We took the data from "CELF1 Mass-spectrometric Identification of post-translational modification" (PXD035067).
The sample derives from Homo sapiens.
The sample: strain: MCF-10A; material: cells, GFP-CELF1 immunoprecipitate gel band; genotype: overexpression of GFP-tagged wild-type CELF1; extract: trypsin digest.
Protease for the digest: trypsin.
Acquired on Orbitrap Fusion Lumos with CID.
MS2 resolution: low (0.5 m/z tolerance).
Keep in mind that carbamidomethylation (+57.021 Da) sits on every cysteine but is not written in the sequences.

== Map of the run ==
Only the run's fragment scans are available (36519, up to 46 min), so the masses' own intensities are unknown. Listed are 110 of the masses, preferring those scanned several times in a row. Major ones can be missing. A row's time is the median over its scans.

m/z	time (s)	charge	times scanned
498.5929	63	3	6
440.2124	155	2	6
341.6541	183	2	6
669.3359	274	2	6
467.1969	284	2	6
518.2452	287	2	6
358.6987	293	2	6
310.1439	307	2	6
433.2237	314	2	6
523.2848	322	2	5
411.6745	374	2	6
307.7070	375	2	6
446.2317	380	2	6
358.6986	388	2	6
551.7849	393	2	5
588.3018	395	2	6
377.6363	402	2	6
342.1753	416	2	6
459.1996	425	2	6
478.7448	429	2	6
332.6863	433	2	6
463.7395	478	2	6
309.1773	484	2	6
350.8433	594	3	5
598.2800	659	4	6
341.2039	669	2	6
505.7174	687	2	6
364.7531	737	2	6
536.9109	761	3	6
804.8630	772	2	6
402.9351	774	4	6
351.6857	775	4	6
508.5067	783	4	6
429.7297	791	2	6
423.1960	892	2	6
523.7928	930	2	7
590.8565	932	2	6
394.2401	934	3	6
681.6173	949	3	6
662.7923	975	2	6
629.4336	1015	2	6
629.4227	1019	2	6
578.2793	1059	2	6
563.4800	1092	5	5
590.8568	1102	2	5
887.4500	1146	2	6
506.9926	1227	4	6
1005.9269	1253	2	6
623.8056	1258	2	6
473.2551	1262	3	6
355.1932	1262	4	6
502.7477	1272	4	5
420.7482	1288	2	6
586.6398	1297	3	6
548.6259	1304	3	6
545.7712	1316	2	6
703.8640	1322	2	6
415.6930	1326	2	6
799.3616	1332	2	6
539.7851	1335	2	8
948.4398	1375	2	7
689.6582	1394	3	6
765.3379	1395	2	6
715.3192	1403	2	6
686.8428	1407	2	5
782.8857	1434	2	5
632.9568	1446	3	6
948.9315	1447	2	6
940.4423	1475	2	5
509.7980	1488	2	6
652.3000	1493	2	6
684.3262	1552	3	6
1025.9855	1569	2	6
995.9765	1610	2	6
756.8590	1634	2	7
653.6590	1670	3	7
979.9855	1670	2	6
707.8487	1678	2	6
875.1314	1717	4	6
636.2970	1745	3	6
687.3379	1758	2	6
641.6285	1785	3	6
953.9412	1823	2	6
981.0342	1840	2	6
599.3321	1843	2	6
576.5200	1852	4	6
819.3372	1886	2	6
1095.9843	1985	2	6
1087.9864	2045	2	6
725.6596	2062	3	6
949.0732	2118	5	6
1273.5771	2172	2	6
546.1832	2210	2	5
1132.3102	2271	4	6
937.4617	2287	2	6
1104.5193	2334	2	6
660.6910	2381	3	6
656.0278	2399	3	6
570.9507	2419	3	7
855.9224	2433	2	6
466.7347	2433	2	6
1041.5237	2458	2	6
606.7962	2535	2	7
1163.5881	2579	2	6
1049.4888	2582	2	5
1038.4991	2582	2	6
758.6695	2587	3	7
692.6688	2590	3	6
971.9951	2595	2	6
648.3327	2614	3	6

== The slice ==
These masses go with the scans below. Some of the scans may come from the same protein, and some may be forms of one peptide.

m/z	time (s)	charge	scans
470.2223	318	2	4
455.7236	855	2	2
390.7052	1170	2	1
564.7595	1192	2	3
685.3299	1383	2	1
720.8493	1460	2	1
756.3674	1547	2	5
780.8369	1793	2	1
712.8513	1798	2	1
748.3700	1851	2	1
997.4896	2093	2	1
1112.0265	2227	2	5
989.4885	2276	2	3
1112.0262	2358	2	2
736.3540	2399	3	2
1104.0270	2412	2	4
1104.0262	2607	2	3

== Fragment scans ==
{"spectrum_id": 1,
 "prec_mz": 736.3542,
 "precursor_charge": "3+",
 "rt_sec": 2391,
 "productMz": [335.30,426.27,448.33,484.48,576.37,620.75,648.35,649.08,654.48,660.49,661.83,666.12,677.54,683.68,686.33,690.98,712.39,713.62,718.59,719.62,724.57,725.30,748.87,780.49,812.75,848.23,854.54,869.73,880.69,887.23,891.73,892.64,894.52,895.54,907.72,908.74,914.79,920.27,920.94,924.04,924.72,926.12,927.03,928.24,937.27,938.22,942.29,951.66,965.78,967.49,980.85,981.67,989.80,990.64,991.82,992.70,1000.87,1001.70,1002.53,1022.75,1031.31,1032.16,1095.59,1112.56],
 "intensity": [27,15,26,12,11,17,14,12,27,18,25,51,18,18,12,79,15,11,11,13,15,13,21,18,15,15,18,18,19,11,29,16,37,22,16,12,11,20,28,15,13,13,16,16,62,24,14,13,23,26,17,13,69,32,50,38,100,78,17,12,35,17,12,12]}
Fragment matches: y3 +GMK at 335.30, y4 +I at 448.33, y5 +Q at 576.37, y7 +GF at 780.49, y8 +N at 894.52, y10 +SM at 1112.56, y12 2+ +IQ at 677.54, y15 2+ +QAA at 812.75, y16 2+ +A at 848.23, y17 2+ +S at 891.73, y19 2+ +PV at 989.80, b4 at 426.27, b7 +SAQ at 712.39, b9 +AA at 854.54, b10 +I at 967.49, b10 2+ at 484.48, b11 +Q at 1095.59, b17 2+ at 880.69, b18 2+ +I at 937.27, b19 2+ +G at 965.78, b20 2+ +M at 1031.31, y8 isotope at 895.54
Suggested sequence: DNPVSAQAAIQSMNGFQIGMK 0.99
Protein: CUGBP Elav-like family member 1 (CELF1, Q92879)

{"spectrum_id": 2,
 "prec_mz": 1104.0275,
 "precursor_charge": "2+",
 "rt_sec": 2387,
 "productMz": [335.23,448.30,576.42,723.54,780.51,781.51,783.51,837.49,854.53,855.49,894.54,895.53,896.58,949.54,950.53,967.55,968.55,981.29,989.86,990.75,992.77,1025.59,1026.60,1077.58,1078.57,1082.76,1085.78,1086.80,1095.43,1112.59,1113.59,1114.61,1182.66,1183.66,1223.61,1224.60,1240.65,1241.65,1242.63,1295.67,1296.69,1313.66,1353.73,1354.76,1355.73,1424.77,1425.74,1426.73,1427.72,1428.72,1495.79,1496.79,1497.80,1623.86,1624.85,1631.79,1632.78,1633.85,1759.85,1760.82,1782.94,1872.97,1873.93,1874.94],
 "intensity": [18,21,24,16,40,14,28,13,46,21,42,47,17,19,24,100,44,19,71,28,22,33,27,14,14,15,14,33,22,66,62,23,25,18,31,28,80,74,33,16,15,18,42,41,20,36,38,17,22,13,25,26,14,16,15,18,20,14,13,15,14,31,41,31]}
Same neutral mass as scan 1, at another charge and at about the same time. Shared peaks include scan 1's b10, y3, y4, y5, y7, y8, y10 and y19 2+.
Fragment matches: y3 +GMK at 335.23, y4 +I at 448.30, y5 +Q at 576.42, y6 +F at 723.54, y7 +G at 780.51, y8 +N at 894.54, y9 +M at 1025.59, y10 +S at 1112.59, y11 +Q at 1240.65, y12 +I at 1353.73, y13 +A at 1424.77, y14 +A at 1495.79, y15 +Q at 1623.86, y19 2+ at 989.86, b8 at 783.51, b9 +A at 854.53, b10 +I at 967.55, b12 +QS at 1182.66, b13 +M at 1313.66, b14 +N at 1427.72, b16 +GF at 1631.79, b17 +Q at 1759.85, b18 +I at 1872.97, y11-NH3 at 1223.61, b9-NH3 at 837.49, b10-H2O at 949.54, b10-NH3 at 950.53, b11-H2O at 1077.58, b11-NH3 at 1078.57, b13-H2O at 1295.67, y7 isotope at 781.51, b9 isotope at 855.49, b10 isotope at 968.55, y9 isotope at 1026.60, b12 isotope at 1183.66, y11-NH3 isotope at 1224.60, y11 isotope at 1241.65, y12 isotope at 1354.76, y13 isotope at 1425.74, b14 isotope at 1428.72, y14 isotope at 1496.79, y15 isotope at 1624.85, b16 isotope at 1632.78, b17 isotope at 1760.82, b18 isotope at 1873.93
Suggested sequence: DNPVSAQAAIQSMNGFQIGMK 0.99
Protein: CUGBP Elav-like family member 1 (CELF1, Q92879)

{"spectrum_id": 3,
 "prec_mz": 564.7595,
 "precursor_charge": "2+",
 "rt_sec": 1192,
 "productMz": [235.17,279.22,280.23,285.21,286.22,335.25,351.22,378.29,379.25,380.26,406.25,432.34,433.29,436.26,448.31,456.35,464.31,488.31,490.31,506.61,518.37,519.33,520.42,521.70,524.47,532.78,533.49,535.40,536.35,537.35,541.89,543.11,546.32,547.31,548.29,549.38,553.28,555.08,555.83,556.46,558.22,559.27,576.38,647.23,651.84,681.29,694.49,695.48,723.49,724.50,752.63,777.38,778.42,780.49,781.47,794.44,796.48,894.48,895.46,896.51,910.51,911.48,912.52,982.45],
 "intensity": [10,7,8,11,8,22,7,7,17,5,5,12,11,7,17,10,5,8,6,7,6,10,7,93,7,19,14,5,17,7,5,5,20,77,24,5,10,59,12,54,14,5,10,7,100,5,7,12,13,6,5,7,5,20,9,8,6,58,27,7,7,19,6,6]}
Relative to scan 2, the neutral mass is about 1078.54 Da lighter. Recurring here: that scan's y3, y4, y5, y6, y7 and y8. Moved by the same mass: scan 2's b13 to 235.17 (b2 here), b16 to 553.28 (b5 here), b17 to 681.29 (b6 here), b18 to 794.44 (b7 here).
Fragment matches: y3 +GMK at 335.25, y4 +I at 448.31, y5 +Q at 576.38, y6 +F at 723.49, y7 +G at 780.49, y8 +N at 894.48, y9 2+ +M(+15.99) at 521.70, b2 +SM(+15.99) at 235.17, b4 +NG at 406.25, b5 +F at 553.28, b6 +Q at 681.29, b7 +I at 794.44, b9 +GM at 982.45, b5-H2O at 535.40, b7-NH3 at 777.38, a4 at 378.29, y6 isotope at 724.50, b7-NH3 isotope at 778.42, y7 isotope at 781.47, y8 isotope at 895.46
Suggested sequence: SM(+15.99)NGFQIGMK 0.99
Protein: CUGBP Elav-like family member 1 (CELF1, Q92879)

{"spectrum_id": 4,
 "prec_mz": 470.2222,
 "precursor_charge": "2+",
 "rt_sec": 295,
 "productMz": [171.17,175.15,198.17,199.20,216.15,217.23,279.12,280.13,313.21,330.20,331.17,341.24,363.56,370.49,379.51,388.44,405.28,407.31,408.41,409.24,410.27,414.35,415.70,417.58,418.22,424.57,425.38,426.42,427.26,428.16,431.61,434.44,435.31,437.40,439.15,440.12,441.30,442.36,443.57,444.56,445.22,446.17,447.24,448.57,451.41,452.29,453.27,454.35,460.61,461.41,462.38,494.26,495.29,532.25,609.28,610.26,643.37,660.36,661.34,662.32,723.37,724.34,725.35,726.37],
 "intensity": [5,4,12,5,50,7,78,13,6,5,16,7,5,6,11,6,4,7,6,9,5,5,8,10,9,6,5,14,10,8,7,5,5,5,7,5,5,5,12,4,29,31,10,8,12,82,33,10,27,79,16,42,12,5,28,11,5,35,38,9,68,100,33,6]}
Fragment matches: y2 +PY at 279.12, y3 +K at 407.31, y4 +S at 494.26, y5 +D at 609.28, y6 +N(+0.98) at 724.34, b2 +SK at 216.15, b3 +N(+0.98) at 331.17, b4 +D at 446.17, b6 +SK at 661.34, b2-H2O at 198.17, b3-H2O at 313.21, b6-H2O at 643.37, precursor-H2O 2+ at 461.41, b4 isotope at 447.24, y4 isotope at 495.29, y5 isotope at 610.26, b6 isotope at 662.32, y6 isotope at 725.35
Suggested sequence: SKN(+0.98)DSKPY 0.95
Protein: CUGBP Elav-like family member 1 (CELF1, Q92879) (or a close relative)

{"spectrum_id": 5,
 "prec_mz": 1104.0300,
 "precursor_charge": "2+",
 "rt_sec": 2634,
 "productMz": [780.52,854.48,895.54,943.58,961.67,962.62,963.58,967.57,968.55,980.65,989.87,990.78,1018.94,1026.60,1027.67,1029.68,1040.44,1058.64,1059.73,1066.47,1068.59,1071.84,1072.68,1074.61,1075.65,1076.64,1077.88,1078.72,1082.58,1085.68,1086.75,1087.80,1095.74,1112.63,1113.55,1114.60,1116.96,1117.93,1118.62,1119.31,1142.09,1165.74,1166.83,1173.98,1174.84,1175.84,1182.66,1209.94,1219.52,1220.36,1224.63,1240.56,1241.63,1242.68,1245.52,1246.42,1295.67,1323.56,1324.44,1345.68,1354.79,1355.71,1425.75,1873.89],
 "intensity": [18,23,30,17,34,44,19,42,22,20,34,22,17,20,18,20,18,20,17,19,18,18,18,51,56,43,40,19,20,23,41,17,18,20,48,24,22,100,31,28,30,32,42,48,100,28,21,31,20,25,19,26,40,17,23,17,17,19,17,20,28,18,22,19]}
Fragment matches: y7 at 780.52, y10 +SMN at 1112.63, y11 +Q at 1240.56, y19 2+ at 989.87, b9 at 854.48, b10 +I at 967.57, b12 +QS at 1182.66, b13-H2O at 1295.67, b10 isotope at 968.55
Suggested sequence: DNPVSAQAAIQSMNGFQIGMK 0.45
Protein: CUGBP Elav-like family member 1 (CELF1, Q92879), if the peptide is right

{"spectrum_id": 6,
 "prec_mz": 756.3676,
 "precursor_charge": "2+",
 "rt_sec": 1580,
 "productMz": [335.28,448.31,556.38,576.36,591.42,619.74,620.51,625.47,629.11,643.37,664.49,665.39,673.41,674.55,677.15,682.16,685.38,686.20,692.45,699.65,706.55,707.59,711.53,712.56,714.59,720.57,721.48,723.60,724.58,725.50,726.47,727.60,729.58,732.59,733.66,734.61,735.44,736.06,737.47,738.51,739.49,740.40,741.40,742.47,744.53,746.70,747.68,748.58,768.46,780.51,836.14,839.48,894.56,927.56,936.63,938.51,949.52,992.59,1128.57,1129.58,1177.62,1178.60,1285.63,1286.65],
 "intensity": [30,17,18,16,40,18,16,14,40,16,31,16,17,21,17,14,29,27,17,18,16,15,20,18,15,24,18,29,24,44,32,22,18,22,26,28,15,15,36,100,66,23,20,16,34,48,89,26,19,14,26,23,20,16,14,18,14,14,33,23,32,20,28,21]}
Compared with scan 3, the neutral mass is about 383.22 Da heavier. Recurring here: scan 3's y3, y4, y5, y6, y7 and y8. Shifted by that mass: scan 3's b5 to 936.63 (b9 here), b7 to 1177.62 (b11 here).
Fragment matches: y3 +GMK at 335.28, y4 +I at 448.31, y5 +Q at 576.36, y6 +F at 723.60, y7 +G at 780.51, y8 +N at 894.56, y10 +SM(+15.99) at 1128.57, y11 2+ +Q at 629.11, y12 2+ +I at 685.38, b7 at 732.59, b9 +GF at 936.63, b11 +QI at 1177.62, precursor-H2O 2+ at 747.68, y10 isotope at 1129.58, b11 isotope at 1178.60
Suggested sequence: AAIQSM(+15.99)NGFQIGMK 0.99
Protein: CUGBP Elav-like family member 1 (CELF1, Q92879)

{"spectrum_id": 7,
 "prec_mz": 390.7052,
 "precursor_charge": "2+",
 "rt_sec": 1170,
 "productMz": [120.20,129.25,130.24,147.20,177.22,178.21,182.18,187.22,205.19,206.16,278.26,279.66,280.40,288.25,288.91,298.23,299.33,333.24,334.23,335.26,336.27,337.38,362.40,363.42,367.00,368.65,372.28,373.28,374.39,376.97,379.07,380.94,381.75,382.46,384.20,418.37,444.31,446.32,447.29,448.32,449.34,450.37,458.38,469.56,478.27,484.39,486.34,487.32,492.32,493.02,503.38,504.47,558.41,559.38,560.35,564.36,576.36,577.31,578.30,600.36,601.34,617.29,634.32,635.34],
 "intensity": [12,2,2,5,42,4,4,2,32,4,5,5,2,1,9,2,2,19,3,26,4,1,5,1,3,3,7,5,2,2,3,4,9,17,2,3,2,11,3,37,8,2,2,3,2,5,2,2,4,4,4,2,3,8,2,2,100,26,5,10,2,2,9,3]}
Against scan 2, the neutral mass is about 1426.64 Da lighter. The peaks in common include that scan's y3, y4 and y5. Moved by the same mass: scan 2's b16 to 205.19 (b2 here), b17 to 333.24 (b3 here), b18 to 446.32 (b4 here).
Fragment matches: y1 +K at 147.20, y2 +M at 278.26, y3 +G at 335.26, y4 +I at 448.32, y5 +Q at 576.36, y5 2+ at 288.91, b2 +GF at 205.19, b3 +Q at 333.24, b4 +I at 446.32, b5 +G at 503.38, b6 +M at 634.32, y5-H2O at 558.41, y5-NH3 at 559.38, a2 at 177.22, a4 at 418.37, precursor-H2O 2+ at 381.75, F immonium at 120.20, b4 isotope at 447.29, y4 isotope at 449.34, b5 isotope at 504.47, y5-NH3 isotope at 560.35, y5 isotope at 577.31, b6 isotope at 635.34
Suggested sequence: GFQIGMK 0.99
Protein: CUGBP Elav-like family member 1 (CELF1, Q92879) (or a close relative)

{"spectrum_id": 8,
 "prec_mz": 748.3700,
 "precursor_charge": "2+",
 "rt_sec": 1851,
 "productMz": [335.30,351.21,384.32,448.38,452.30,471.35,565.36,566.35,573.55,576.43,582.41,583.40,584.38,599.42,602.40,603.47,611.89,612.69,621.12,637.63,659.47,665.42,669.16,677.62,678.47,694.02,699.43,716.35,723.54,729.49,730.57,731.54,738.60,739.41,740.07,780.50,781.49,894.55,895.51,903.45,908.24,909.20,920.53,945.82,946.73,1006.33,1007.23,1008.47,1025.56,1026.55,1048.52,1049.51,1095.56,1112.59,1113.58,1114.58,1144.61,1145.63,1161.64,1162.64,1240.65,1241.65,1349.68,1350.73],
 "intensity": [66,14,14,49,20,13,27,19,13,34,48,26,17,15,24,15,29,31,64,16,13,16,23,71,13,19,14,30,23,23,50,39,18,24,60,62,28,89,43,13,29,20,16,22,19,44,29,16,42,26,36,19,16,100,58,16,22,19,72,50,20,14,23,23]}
Relative to scan 6, the neutral mass is about 16.00 Da lighter. Shared peaks include that scan's y3, y4, y5, y6, y7 and y8. Moved by the same mass, divided by the ion's charge: that scan's b7 to 716.35, b9 to 920.53, b11 to 1161.64, y10 to 1112.59, y11 2+ to 621.12.
Fragment matches: y3 +GMK at 335.30, y4 +I at 448.38, y5 +Q at 576.43, y6 +F at 723.54, y7 +G at 780.50, y8 +N at 894.55, y9 +M at 1025.56, y10 +S at 1112.59, y11 +Q at 1240.65, y11 2+ at 621.12, y12 2+ +I at 677.62, b4 at 384.32, b5 +S at 471.35, b6 +M at 602.40, b7 +N at 716.35, b9 +GF at 920.53, b10 +Q at 1048.52, b11 +I at 1161.64, b13 +GM at 1349.68, y10-NH3 at 1095.56, b7-NH3 at 699.43, b9-NH3 at 903.45, b11-NH3 at 1144.61, precursor-H2O 2+ at 739.41, y7 isotope at 781.49, y8 isotope at 895.51, y9 isotope at 1026.55, b10 isotope at 1049.51, y10 isotope at 1113.58, b11-NH3 isotope at 1145.63, b11 isotope at 1162.64, y11 isotope at 1241.65, b13 isotope at 1350.73
Suggested sequence: AAIQSMNGFQIGMK 0.99
Protein: CUGBP Elav-like family member 1 (CELF1, Q92879)

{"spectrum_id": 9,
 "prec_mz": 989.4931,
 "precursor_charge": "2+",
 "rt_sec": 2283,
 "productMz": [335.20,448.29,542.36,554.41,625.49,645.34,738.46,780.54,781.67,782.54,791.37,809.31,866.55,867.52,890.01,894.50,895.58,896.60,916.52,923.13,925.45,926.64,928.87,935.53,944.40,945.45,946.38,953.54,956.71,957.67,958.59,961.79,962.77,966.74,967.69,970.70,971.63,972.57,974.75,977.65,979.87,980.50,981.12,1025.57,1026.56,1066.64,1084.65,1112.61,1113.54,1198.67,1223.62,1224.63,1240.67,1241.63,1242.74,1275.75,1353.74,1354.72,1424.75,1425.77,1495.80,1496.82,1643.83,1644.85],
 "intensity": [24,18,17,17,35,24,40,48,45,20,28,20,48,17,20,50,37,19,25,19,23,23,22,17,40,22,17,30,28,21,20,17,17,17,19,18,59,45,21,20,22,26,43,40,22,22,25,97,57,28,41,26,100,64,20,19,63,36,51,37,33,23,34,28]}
Compared with scan 2, this peptide measures about 229.07 Da lighter. Recurring here: that scan's y7, y8, y9, y10, y11, y12, y13 and y14. Moved by the same mass: scan 2's b8 to 554.41 (b6 here), b9 to 625.49 (b7 here), b10 to 738.46 (b8 here), b12 to 953.54 (b10 here), b13 to 1084.65 (b11 here).
Fragment matches: y3 +GMK at 335.20, y4 +I at 448.29, y7 +GFQ at 780.54, y8 +N at 894.50, y9 +M at 1025.57, y10 +S at 1112.61, y11 +Q at 1240.67, y12 +I at 1353.74, y13 +A at 1424.75, y14 +A at 1495.80, b6 at 554.41, b7 +A at 625.49, b8 +I at 738.46, b9 +Q at 866.55, b10 +S at 953.54, b11 +M at 1084.65, b12 +N at 1198.67, b16 at 1643.83, b10-H2O at 935.53, b11-H2O at 1066.64, precursor-H2O 2+ at 980.50, b9 isotope at 867.52, y8 isotope at 895.58, y9 isotope at 1026.56, y10 isotope at 1113.54, y11 isotope at 1241.63, y12 isotope at 1354.72, y13 isotope at 1425.77, y14 isotope at 1496.82, b16 isotope at 1644.85
Suggested sequence: PVSAQAAIQSMNGFQIGMK 0.99
Protein: CUGBP Elav-like family member 1 (CELF1, Q92879)

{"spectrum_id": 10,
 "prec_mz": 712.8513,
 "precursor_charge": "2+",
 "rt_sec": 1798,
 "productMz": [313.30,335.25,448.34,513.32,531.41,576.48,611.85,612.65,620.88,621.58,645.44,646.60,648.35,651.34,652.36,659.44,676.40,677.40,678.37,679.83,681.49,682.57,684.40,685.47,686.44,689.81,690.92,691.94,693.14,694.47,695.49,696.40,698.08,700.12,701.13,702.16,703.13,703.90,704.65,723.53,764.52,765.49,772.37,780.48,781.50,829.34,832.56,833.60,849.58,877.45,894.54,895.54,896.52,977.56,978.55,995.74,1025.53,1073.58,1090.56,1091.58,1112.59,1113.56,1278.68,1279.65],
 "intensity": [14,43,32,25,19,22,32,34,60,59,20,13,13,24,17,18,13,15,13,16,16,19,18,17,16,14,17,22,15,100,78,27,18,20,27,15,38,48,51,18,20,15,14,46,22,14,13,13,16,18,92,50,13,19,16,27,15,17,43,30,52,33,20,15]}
Relative to scan 8, this peptide measures about 71.04 Da lighter. Recurring here: scan 8's y5, y6, y7, y8, y9, y10, y11 2+ and y12 2+. Moved by the same mass: that scan's b4 to 313.30 (b3 here), b6 to 531.41 (b5 here), b7 to 645.44 (b6 here), b9 to 849.58 (b8 here), b10 to 977.56 (b9 here).
Fragment matches: y3 +GMK at 335.25, y4 +I at 448.34, y5 +Q at 576.48, y6 +F at 723.53, y7 +G at 780.48, y8 +N at 894.54, y9 +M at 1025.53, y10 +S at 1112.59, y11 2+ +Q at 620.88, y12 2+ +I at 677.40, b3 +AIQ at 313.30, b5 +SM at 531.41, b6 +N at 645.44, b8 +GF at 849.58, b9 +Q at 977.56, b10 +I at 1090.56, b12 +GM at 1278.68, y8-NH3 at 877.45, b5-H2O at 513.32, b7-H2O at 684.40, b10-NH3 at 1073.58, precursor-H2O 2+ at 703.90, y7 isotope at 781.50, y8 isotope at 895.54, b10 isotope at 1091.58, y10 isotope at 1113.56, b12 isotope at 1279.65
Suggested sequence: AIQSMNGFQIGMK 0.99
Protein: CUGBP Elav-like family member 1 (CELF1, Q92879)

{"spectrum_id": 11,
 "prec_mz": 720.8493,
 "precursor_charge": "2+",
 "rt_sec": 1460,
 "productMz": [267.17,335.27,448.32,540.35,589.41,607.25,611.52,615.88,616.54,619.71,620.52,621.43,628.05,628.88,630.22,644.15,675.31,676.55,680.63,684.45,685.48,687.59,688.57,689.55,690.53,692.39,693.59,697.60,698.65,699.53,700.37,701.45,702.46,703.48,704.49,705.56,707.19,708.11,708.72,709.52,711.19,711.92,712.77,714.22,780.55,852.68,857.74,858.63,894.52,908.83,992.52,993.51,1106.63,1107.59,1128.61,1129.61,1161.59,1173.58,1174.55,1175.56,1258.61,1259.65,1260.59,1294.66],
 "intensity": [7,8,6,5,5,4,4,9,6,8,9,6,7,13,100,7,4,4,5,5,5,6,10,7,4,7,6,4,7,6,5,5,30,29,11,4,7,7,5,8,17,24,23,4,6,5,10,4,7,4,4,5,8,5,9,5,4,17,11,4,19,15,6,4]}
Against scan 10, the neutral mass is about 16.00 Da heavier. The peaks in common include that scan's y3, y4, y7 and y8. Moved by the same mass, divided by the ion's charge: that scan's b9 to 993.51, b10 to 1106.63, b12 to 1294.66, y10 to 1128.61, y11 2+ to 628.88.
Fragment matches: y3 +GMK at 335.27, y4 +I at 448.32, y7 +GFQ at 780.55, y8 +N at 894.52, y10 +SM(+15.99) at 1128.61, y11 2+ +Q at 628.88, y12 2+ +I at 685.48, b9 at 993.51, b10 +I at 1106.63, b12 +GM at 1294.66, precursor-H2O 2+ at 711.92, b10 isotope at 1107.59, y10 isotope at 1129.61
Suggested sequence: AIQSM(+15.99)NGFQIGMK 0.99
Protein: CUGBP Elav-like family member 1 (CELF1, Q92879)

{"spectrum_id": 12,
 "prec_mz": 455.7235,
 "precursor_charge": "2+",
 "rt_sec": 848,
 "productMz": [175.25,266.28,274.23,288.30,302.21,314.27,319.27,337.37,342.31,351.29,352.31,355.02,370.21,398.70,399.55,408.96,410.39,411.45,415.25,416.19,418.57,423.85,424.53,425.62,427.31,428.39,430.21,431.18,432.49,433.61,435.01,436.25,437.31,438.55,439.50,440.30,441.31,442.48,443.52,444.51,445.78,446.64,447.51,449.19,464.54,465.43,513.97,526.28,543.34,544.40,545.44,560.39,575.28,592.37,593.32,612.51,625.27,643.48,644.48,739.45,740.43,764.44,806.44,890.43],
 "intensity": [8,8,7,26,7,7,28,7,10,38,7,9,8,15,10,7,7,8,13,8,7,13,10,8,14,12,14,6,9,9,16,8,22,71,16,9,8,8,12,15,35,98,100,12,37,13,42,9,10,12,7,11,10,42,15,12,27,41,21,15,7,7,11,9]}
Fragment matches: y3 +GM(+15.99)K at 351.29, y4 +I at 464.54, y5 +Q at 592.37, y6 +F at 739.45, y6 2+ at 370.21, b3 +NGF at 319.27, b5 +QI at 560.39, b7 +GM(+15.99) at 764.44, b3-NH3 at 302.21, b4-NH3 at 430.21, b5-NH3 at 543.34, precursor-H2O 2+ at 446.64, y3 isotope at 352.31, y4 isotope at 465.43, y5 isotope at 593.32, y6 isotope at 740.43
Suggested sequence: NGFQIGM(+15.99)K 0.99
Protein: CUGBP Elav-like family member 1 (CELF1, Q92879) (or a close relative)

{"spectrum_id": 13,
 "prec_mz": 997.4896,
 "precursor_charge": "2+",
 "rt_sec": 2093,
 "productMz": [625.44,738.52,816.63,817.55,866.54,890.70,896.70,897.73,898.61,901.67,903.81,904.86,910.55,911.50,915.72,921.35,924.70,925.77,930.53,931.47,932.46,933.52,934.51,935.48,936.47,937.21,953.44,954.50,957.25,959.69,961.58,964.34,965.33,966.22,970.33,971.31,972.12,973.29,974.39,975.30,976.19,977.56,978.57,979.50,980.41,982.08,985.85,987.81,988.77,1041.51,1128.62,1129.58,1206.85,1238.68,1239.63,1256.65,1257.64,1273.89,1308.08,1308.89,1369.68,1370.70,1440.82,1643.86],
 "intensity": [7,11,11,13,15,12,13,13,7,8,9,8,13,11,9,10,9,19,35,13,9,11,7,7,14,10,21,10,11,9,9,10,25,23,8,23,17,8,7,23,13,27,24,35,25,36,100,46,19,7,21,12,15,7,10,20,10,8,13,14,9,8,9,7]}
Relative to scan 9, the neutral mass is about 15.99 Da heavier. Shared peaks include scan 9's b7, b8, b9, b10 and b16. Shifted by that mass: scan 9's y8 to 910.55, y9 to 1041.51, y10 to 1128.62, y11 to 1256.65, y12 to 1369.68.
Fragment matches: y8 at 910.55, y9 +M at 1041.51, y10 +S at 1128.62, y11 +Q at 1256.65, y12 +I at 1369.68, y13 +A at 1440.82, b7 at 625.44, b8 +I at 738.52, b9 +Q at 866.54, b10 +S at 953.44, b16 at 1643.86, y11-NH3 at 1239.63, b10-NH3 at 936.47, b10 isotope at 954.50, y10 isotope at 1129.58, y11 isotope at 1257.64, y12 isotope at 1370.70
Suggested sequence: PVSAQAAIQSMNGFQIGM(+15.99)K 0.85
Protein: CUGBP Elav-like family member 1 (CELF1, Q92879)

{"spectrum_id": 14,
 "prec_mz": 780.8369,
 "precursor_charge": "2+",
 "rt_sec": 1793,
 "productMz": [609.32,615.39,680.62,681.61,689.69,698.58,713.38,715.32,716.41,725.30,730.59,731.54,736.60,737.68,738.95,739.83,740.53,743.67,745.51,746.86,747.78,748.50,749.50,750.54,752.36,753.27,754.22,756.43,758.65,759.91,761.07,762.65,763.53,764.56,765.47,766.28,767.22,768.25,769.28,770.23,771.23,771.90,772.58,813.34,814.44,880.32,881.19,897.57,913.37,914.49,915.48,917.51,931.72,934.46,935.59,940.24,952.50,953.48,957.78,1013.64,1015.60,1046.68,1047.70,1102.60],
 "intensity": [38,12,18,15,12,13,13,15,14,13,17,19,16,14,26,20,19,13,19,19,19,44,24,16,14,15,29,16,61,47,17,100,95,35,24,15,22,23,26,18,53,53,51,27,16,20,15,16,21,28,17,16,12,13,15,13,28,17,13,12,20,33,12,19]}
Fragment matches: y6 at 609.32, y7 +F at 756.43, y8 +G at 813.34, y9 +T at 914.49, y10 +T at 1015.60, y11 +S at 1102.60, b7 at 748.50, b9 +GF at 952.50, b9-H2O at 934.46, precursor-H2O 2+ at 771.90, b7 isotope at 749.50, y8 isotope at 814.44, y9 isotope at 915.48, b9 isotope at 953.48
Suggested sequence: ASNWSTTGFGQGQGY 0.40
Protein: Protein deacetylase HDAC6 (HDAC6, Q9UBN7), if the peptide is right

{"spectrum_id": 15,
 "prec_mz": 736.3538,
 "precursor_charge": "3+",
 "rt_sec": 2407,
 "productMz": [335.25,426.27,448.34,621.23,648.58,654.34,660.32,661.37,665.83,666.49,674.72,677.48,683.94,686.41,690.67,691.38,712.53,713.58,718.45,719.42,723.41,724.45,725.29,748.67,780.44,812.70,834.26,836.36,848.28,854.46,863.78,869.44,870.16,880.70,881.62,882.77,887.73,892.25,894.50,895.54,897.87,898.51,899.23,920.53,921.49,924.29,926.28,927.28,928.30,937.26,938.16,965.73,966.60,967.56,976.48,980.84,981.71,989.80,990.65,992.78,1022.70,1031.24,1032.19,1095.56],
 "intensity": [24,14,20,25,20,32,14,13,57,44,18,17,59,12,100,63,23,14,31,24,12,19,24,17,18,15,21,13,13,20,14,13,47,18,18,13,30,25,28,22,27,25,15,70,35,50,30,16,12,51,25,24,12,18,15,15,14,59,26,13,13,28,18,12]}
Same neutral mass as scan 2, in a different charge state and at about the same time. Recurring here: scan 2's b9, b10, y3, y4, y6, y7, y8 and y19 2+.
Fragment matches: y3 +GMK at 335.25, y4 +I at 448.34, y6 +FQ at 723.41, y7 +G at 780.44, y8 +N at 894.50, y12 2+ at 677.48, y14 2+ +AA at 748.67, y15 2+ +Q at 812.70, y16 2+ +A at 848.28, y19 2+ +PVS at 989.80, b4 at 426.27, b9 at 854.46, b10 +I at 967.56, b11 +Q at 1095.56, b17 2+ at 880.70, b18 2+ +I at 937.26, b19 2+ +G at 965.73, b20 2+ +M at 1031.24, b9-H2O at 836.36
Suggested sequence: DNPVSAQAAIQSMNGFQIGMK 0.99
Protein: CUGBP Elav-like family member 1 (CELF1, Q92879)

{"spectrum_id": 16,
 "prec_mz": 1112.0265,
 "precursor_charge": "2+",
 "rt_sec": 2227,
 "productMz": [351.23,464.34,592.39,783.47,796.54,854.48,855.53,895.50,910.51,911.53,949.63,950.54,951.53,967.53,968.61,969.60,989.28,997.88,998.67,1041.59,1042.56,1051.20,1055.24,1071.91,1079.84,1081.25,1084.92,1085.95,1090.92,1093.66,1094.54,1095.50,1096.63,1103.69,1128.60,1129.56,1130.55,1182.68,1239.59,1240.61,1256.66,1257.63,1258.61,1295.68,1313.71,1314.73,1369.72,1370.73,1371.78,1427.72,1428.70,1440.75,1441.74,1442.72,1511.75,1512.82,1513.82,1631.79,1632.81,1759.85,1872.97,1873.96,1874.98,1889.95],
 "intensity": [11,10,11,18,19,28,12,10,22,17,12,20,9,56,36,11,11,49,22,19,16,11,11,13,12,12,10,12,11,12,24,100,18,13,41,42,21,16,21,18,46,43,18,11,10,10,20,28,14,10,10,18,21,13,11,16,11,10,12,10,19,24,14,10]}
Against scan 1, the neutral mass is about 16.00 Da heavier. The peaks in common include scan 1's b9, b10 and b11. Moved by the same mass: that scan's y3 to 351.23, y4 to 464.34, y5 to 592.39, y7 to 796.54, y8 to 910.51.
Fragment matches: y3 +GM(+15.99)K at 351.23, y4 +I at 464.34, y5 +Q at 592.39, y7 +GF at 796.54, y8 +N at 910.51, y9 +M at 1041.59, y10 +S at 1128.60, y11 +Q at 1256.66, y12 +I at 1369.72, y13 +A at 1440.75, y14 +A at 1511.75, y19 2+ at 997.88, b8 at 783.47, b9 +A at 854.48, b10 +I at 967.53, b11 +Q at 1095.50, b12 +S at 1182.68, b13 +M at 1313.71, b14 +N at 1427.72, b16 +GF at 1631.79, b17 +Q at 1759.85, b18 +I at 1872.97, y11-NH3 at 1239.59, b10-NH3 at 950.54, b13-H2O at 1295.68, b9 isotope at 855.53, y8 isotope at 911.53, b10-NH3 isotope at 951.53, b10 isotope at 968.61, b11 isotope at 1096.63, y11-NH3 isotope at 1240.61, y11 isotope at 1257.63, b13 isotope at 1314.73, b14 isotope at 1428.70, b16 isotope at 1632.81, b18 isotope at 1873.96
Suggested sequence: DNPVSAQAAIQSMNGFQIGM(+15.99)K 0.99
Protein: CUGBP Elav-like family member 1 (CELF1, Q92879)

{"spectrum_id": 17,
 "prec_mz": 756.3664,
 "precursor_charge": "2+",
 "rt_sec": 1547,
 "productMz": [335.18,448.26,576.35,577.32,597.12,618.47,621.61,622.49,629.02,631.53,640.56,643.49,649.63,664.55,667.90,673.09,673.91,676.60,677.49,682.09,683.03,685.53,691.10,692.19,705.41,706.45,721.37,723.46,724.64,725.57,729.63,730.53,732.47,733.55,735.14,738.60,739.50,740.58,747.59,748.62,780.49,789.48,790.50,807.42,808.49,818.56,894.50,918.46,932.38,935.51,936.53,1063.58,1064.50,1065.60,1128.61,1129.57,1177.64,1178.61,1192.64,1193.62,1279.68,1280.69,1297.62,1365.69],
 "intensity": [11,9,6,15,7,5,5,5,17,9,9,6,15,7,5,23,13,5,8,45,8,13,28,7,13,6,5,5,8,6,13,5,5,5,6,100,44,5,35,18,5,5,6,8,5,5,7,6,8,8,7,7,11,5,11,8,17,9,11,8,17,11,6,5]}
Same precursor as scan 6. The peaks in common include that scan's y4, y5, y6, y7, y8, y10, y11 2+ and y12 2+.
Fragment matches: y3 +GMK at 335.18, y4 +I at 448.26, y5 +Q at 576.35, y6 +F at 723.46, y7 +G at 780.49, y8 +N at 894.50, y10 +SM(+15.99) at 1128.61, y11 2+ +Q at 629.02, y12 2+ +I at 685.53, b7 at 732.47, b8 +G at 789.48, b10 +FQ at 1064.50, b11 +I at 1177.64, b13 +GM at 1365.69, y6-H2O at 705.41, b9-H2O at 918.46, precursor-H2O 2+ at 747.59, b10 isotope at 1065.60, y10 isotope at 1129.57, b11 isotope at 1178.61
Suggested sequence: AAIQSM(+15.99)NGFQIGMK 0.99
Protein: CUGBP Elav-like family member 1 (CELF1, Q92879)

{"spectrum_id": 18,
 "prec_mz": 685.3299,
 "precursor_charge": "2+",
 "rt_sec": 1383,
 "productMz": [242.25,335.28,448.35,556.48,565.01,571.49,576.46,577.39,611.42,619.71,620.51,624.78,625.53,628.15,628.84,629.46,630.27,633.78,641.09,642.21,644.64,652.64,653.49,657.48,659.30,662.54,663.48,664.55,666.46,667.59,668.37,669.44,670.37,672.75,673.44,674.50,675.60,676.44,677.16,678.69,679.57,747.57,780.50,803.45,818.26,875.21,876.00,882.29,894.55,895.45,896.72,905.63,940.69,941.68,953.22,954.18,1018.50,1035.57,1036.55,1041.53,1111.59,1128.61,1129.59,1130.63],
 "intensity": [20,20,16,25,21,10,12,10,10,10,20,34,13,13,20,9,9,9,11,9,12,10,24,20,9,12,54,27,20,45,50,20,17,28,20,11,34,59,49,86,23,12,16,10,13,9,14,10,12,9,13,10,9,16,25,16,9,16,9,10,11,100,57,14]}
Relative to scan 11, this peptide measures about 71.04 Da lighter. The peaks in common include that scan's y3, y7, y8, y10 and y11 2+. Moved by the same mass: that scan's b10 to 1035.57 (b9 here).
Fragment matches: y3 +GMK at 335.28, y5 +QI at 576.46, y7 +GF at 780.50, y8 +N at 894.55, y9 +M(+15.99) at 1041.53, y10 +S at 1128.61, y10 2+ at 565.01, y11 2+ +Q at 628.84, b2 +IQ at 242.25, b9 at 1035.57, y10-NH3 at 1111.59, b6-NH3 at 630.27, b9-NH3 at 1018.50, y4 or a4 at 448.35, precursor-H2O 2+ at 676.44, b9 isotope at 1036.55, y10 isotope at 1129.59
Suggested sequence: IQSM(+15.99)NGFQIGMK 0.99
Protein: CUGBP Elav-like family member 1 (CELF1, Q92879)

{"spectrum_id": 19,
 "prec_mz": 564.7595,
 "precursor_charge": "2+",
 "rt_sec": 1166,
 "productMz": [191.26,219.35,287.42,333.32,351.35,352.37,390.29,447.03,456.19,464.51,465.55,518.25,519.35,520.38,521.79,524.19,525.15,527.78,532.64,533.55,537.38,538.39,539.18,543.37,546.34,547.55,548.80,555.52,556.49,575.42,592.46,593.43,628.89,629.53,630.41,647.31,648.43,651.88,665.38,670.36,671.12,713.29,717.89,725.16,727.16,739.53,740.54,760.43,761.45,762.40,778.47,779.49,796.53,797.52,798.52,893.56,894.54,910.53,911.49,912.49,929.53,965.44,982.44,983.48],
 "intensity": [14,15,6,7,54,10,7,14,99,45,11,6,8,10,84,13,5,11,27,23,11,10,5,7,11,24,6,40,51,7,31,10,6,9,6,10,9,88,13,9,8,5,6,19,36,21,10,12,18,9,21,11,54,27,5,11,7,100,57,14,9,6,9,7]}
Relative to scan 12, the neutral mass is about 218.07 Da heavier. The peaks in common include that scan's y3, y4, y5 and y6. Moved by the same mass: that scan's b3 to 537.38 (b5 here), b5 to 778.47 (b7 here), b7 to 982.44 (b9 here).
Fragment matches: y3 +GM(+15.99)K at 351.35, y4 +I at 464.51, y5 +Q at 592.46, y6 +F at 739.53, y7 +G at 796.53, y8 +N at 910.53, y8 2+ at 456.19, b2 +SM at 219.35, b4 +NG at 390.29, b5 +F at 537.38, b6 +Q at 665.38, b7 +I at 778.47, b9 +GM(+15.99) at 982.44, y5-NH3 at 575.42, y8-NH3 at 893.56, b5-H2O at 519.35, b5-NH3 at 520.38, b6-H2O at 647.31, b7-H2O at 760.43, b7-NH3 at 761.45, b9-NH3 at 965.44, a2 at 191.26, precursor-H2O 2+ at 555.52, y3 isotope at 352.37, y4 isotope at 465.55, y5 isotope at 593.43, y6 isotope at 740.54, b7-NH3 isotope at 762.40, y7 isotope at 797.52, y8-NH3 isotope at 894.54, y8 isotope at 911.49, b9 isotope at 983.48
Suggested sequence: SMNGFQIGM(+15.99)K 0.99
Protein: CUGBP Elav-like family member 1 (CELF1, Q92879)

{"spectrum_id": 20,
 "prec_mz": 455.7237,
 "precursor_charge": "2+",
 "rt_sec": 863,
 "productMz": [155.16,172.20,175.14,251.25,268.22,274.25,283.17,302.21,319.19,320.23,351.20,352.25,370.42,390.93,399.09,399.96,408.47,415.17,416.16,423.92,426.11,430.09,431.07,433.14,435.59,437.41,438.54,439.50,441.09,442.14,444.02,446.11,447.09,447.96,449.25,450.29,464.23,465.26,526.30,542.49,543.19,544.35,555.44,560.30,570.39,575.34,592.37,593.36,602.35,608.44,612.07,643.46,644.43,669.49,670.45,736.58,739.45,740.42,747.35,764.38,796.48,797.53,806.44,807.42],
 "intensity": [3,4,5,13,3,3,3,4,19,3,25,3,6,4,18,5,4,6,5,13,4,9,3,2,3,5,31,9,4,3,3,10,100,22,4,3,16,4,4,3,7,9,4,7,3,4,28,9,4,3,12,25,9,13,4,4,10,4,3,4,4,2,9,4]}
The same precursor as scan 12 and at about the same time. Shared peaks include that scan's b3, b5, b7, y3, y4, y5 and y6.
Fragment matches: y3 +GM(+15.99)K at 351.20, y4 +I at 464.23, y5 +Q at 592.37, y6 +F at 739.45, y7 +G at 796.48, b2 +NG at 172.20, b3 +F at 319.19, b5 +QI at 560.30, b7 +GM(+15.99) at 764.38, y5-NH3 at 575.34, b2-NH3 at 155.16, b3-NH3 at 302.21, b5-NH3 at 543.19, b7-NH3 at 747.35, precursor-H2O 2+ at 447.09, y3 isotope at 352.25, y4 isotope at 465.26, y5 isotope at 593.36, y6 isotope at 740.42, y7 isotope at 797.53
Suggested sequence: NGFQIGM(+15.99)K 0.99
Protein: CUGBP Elav-like family member 1 (CELF1, Q92879) (or a close relative)

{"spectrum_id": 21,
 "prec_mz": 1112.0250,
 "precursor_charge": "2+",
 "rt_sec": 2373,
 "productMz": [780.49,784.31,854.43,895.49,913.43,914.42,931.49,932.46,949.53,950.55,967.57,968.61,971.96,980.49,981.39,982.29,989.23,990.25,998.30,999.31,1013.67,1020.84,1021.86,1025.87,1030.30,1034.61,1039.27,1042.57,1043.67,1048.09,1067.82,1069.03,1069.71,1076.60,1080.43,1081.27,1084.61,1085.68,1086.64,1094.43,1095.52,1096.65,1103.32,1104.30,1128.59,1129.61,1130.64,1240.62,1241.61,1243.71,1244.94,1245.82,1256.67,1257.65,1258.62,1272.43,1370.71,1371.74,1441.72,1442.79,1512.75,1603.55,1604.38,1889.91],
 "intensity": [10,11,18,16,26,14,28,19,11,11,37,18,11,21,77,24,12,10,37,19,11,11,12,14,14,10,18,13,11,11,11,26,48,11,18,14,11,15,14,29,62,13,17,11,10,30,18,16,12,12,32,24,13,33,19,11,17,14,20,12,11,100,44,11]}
Fragment matches: y7 at 780.49, y10 +SM(+15.99)N at 1128.59, y11 +Q at 1256.67, b9 at 854.43, b10 +I at 967.57, b11 +Q at 1095.52, b10-H2O at 949.53, precursor-H2O 2+ at 1103.32, b10 isotope at 968.61, b11 isotope at 1096.65
Suggested sequence: DNPVSAQAAIQSM(+15.99)NGFQIGMK 0.45
Protein: CUGBP Elav-like family member 1 (CELF1, Q92879), if the peptide is right

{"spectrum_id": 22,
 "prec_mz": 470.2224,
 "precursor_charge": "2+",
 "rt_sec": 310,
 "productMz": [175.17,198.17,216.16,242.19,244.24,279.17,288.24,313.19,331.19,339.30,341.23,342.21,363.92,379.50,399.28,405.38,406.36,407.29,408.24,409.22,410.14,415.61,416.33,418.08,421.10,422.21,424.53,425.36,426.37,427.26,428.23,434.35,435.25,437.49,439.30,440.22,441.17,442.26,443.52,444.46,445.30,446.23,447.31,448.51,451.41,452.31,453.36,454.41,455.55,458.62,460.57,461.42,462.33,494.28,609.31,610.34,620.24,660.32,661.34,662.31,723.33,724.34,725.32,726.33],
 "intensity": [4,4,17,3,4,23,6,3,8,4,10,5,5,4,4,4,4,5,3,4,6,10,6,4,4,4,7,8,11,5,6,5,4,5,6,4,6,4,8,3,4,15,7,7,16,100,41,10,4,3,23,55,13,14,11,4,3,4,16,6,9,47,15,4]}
The same precursor as scan 4 and at about the same time. Shared peaks include scan 4's b3, b4, b6, y2, y3, y4, y5 and y6.
Fragment matches: y2 +PY at 279.17, y3 +K at 407.29, y4 +S at 494.28, y5 +D at 609.31, y6 +N(+0.98) at 724.34, b2 +SK at 216.16, b3 +N(+0.98) at 331.19, b4 +D at 446.23, b6 +SK at 661.34, b2-H2O at 198.17, b3-H2O at 313.19, b4-H2O at 428.23, precursor-H2O 2+ at 461.42, y5 isotope at 610.34, b6 isotope at 662.31, y6 isotope at 725.32
Suggested sequence: SKN(+0.98)DSKPY 0.99
Protein: CUGBP Elav-like family member 1 (CELF1, Q92879) (or a close relative)

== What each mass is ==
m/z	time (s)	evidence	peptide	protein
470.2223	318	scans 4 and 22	SKN(+0.98)DSKPY	CELF1 (or a close relative)
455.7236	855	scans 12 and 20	NGFQIGM(+15.99)K	CELF1 (or a close relative)
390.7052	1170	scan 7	GFQIGMK	CELF1 (or a close relative)
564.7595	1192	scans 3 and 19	SMNGFQIGM(+15.99)K	CELF1
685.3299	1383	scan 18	IQSM(+15.99)NGFQIGMK	CELF1
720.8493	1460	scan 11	AIQSM(+15.99)NGFQIGMK	CELF1
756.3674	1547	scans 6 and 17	AAIQSM(+15.99)NGFQIGMK	CELF1
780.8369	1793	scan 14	ASNWSTTGFGQGQGY (only a guess)	HDAC6, if the peptide is right
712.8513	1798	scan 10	AIQSMNGFQIGMK	CELF1
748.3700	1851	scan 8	AAIQSMNGFQIGMK	CELF1
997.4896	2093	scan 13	PVSAQAAIQSMNGFQIGM(+15.99)K	CELF1
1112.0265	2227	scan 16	DNPVSAQAAIQSMNGFQIGM(+15.99)K	CELF1
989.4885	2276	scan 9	PVSAQAAIQSMNGFQIGMK	CELF1
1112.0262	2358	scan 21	DNPVSAQAAIQSM(+15.99)NGFQIGMK (only a guess)	CELF1, if the peptide is right
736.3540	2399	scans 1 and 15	DNPVSAQAAIQSMNGFQIGMK	CELF1
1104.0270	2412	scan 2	DNPVSAQAAIQSMNGFQIGMK	CELF1
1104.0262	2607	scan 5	DNPVSAQAAIQSMNGFQIGMK (only a guess)	CELF1, if the peptide is right

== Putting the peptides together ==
- Scans 1, 2, 3, 4, 6, 7, 8, 9, 10, 11, 12, 13, 15, 16, 17, 18, 19, 20 and 22: 9 peptides of CUGBP Elav-like family member 1 (CELF1, Q92879). These scans cover residues 450-470 and 479-486 of its 486 residues. 3 of the peptides could also come from a close relative. Scans 5 and 21 may belong here too.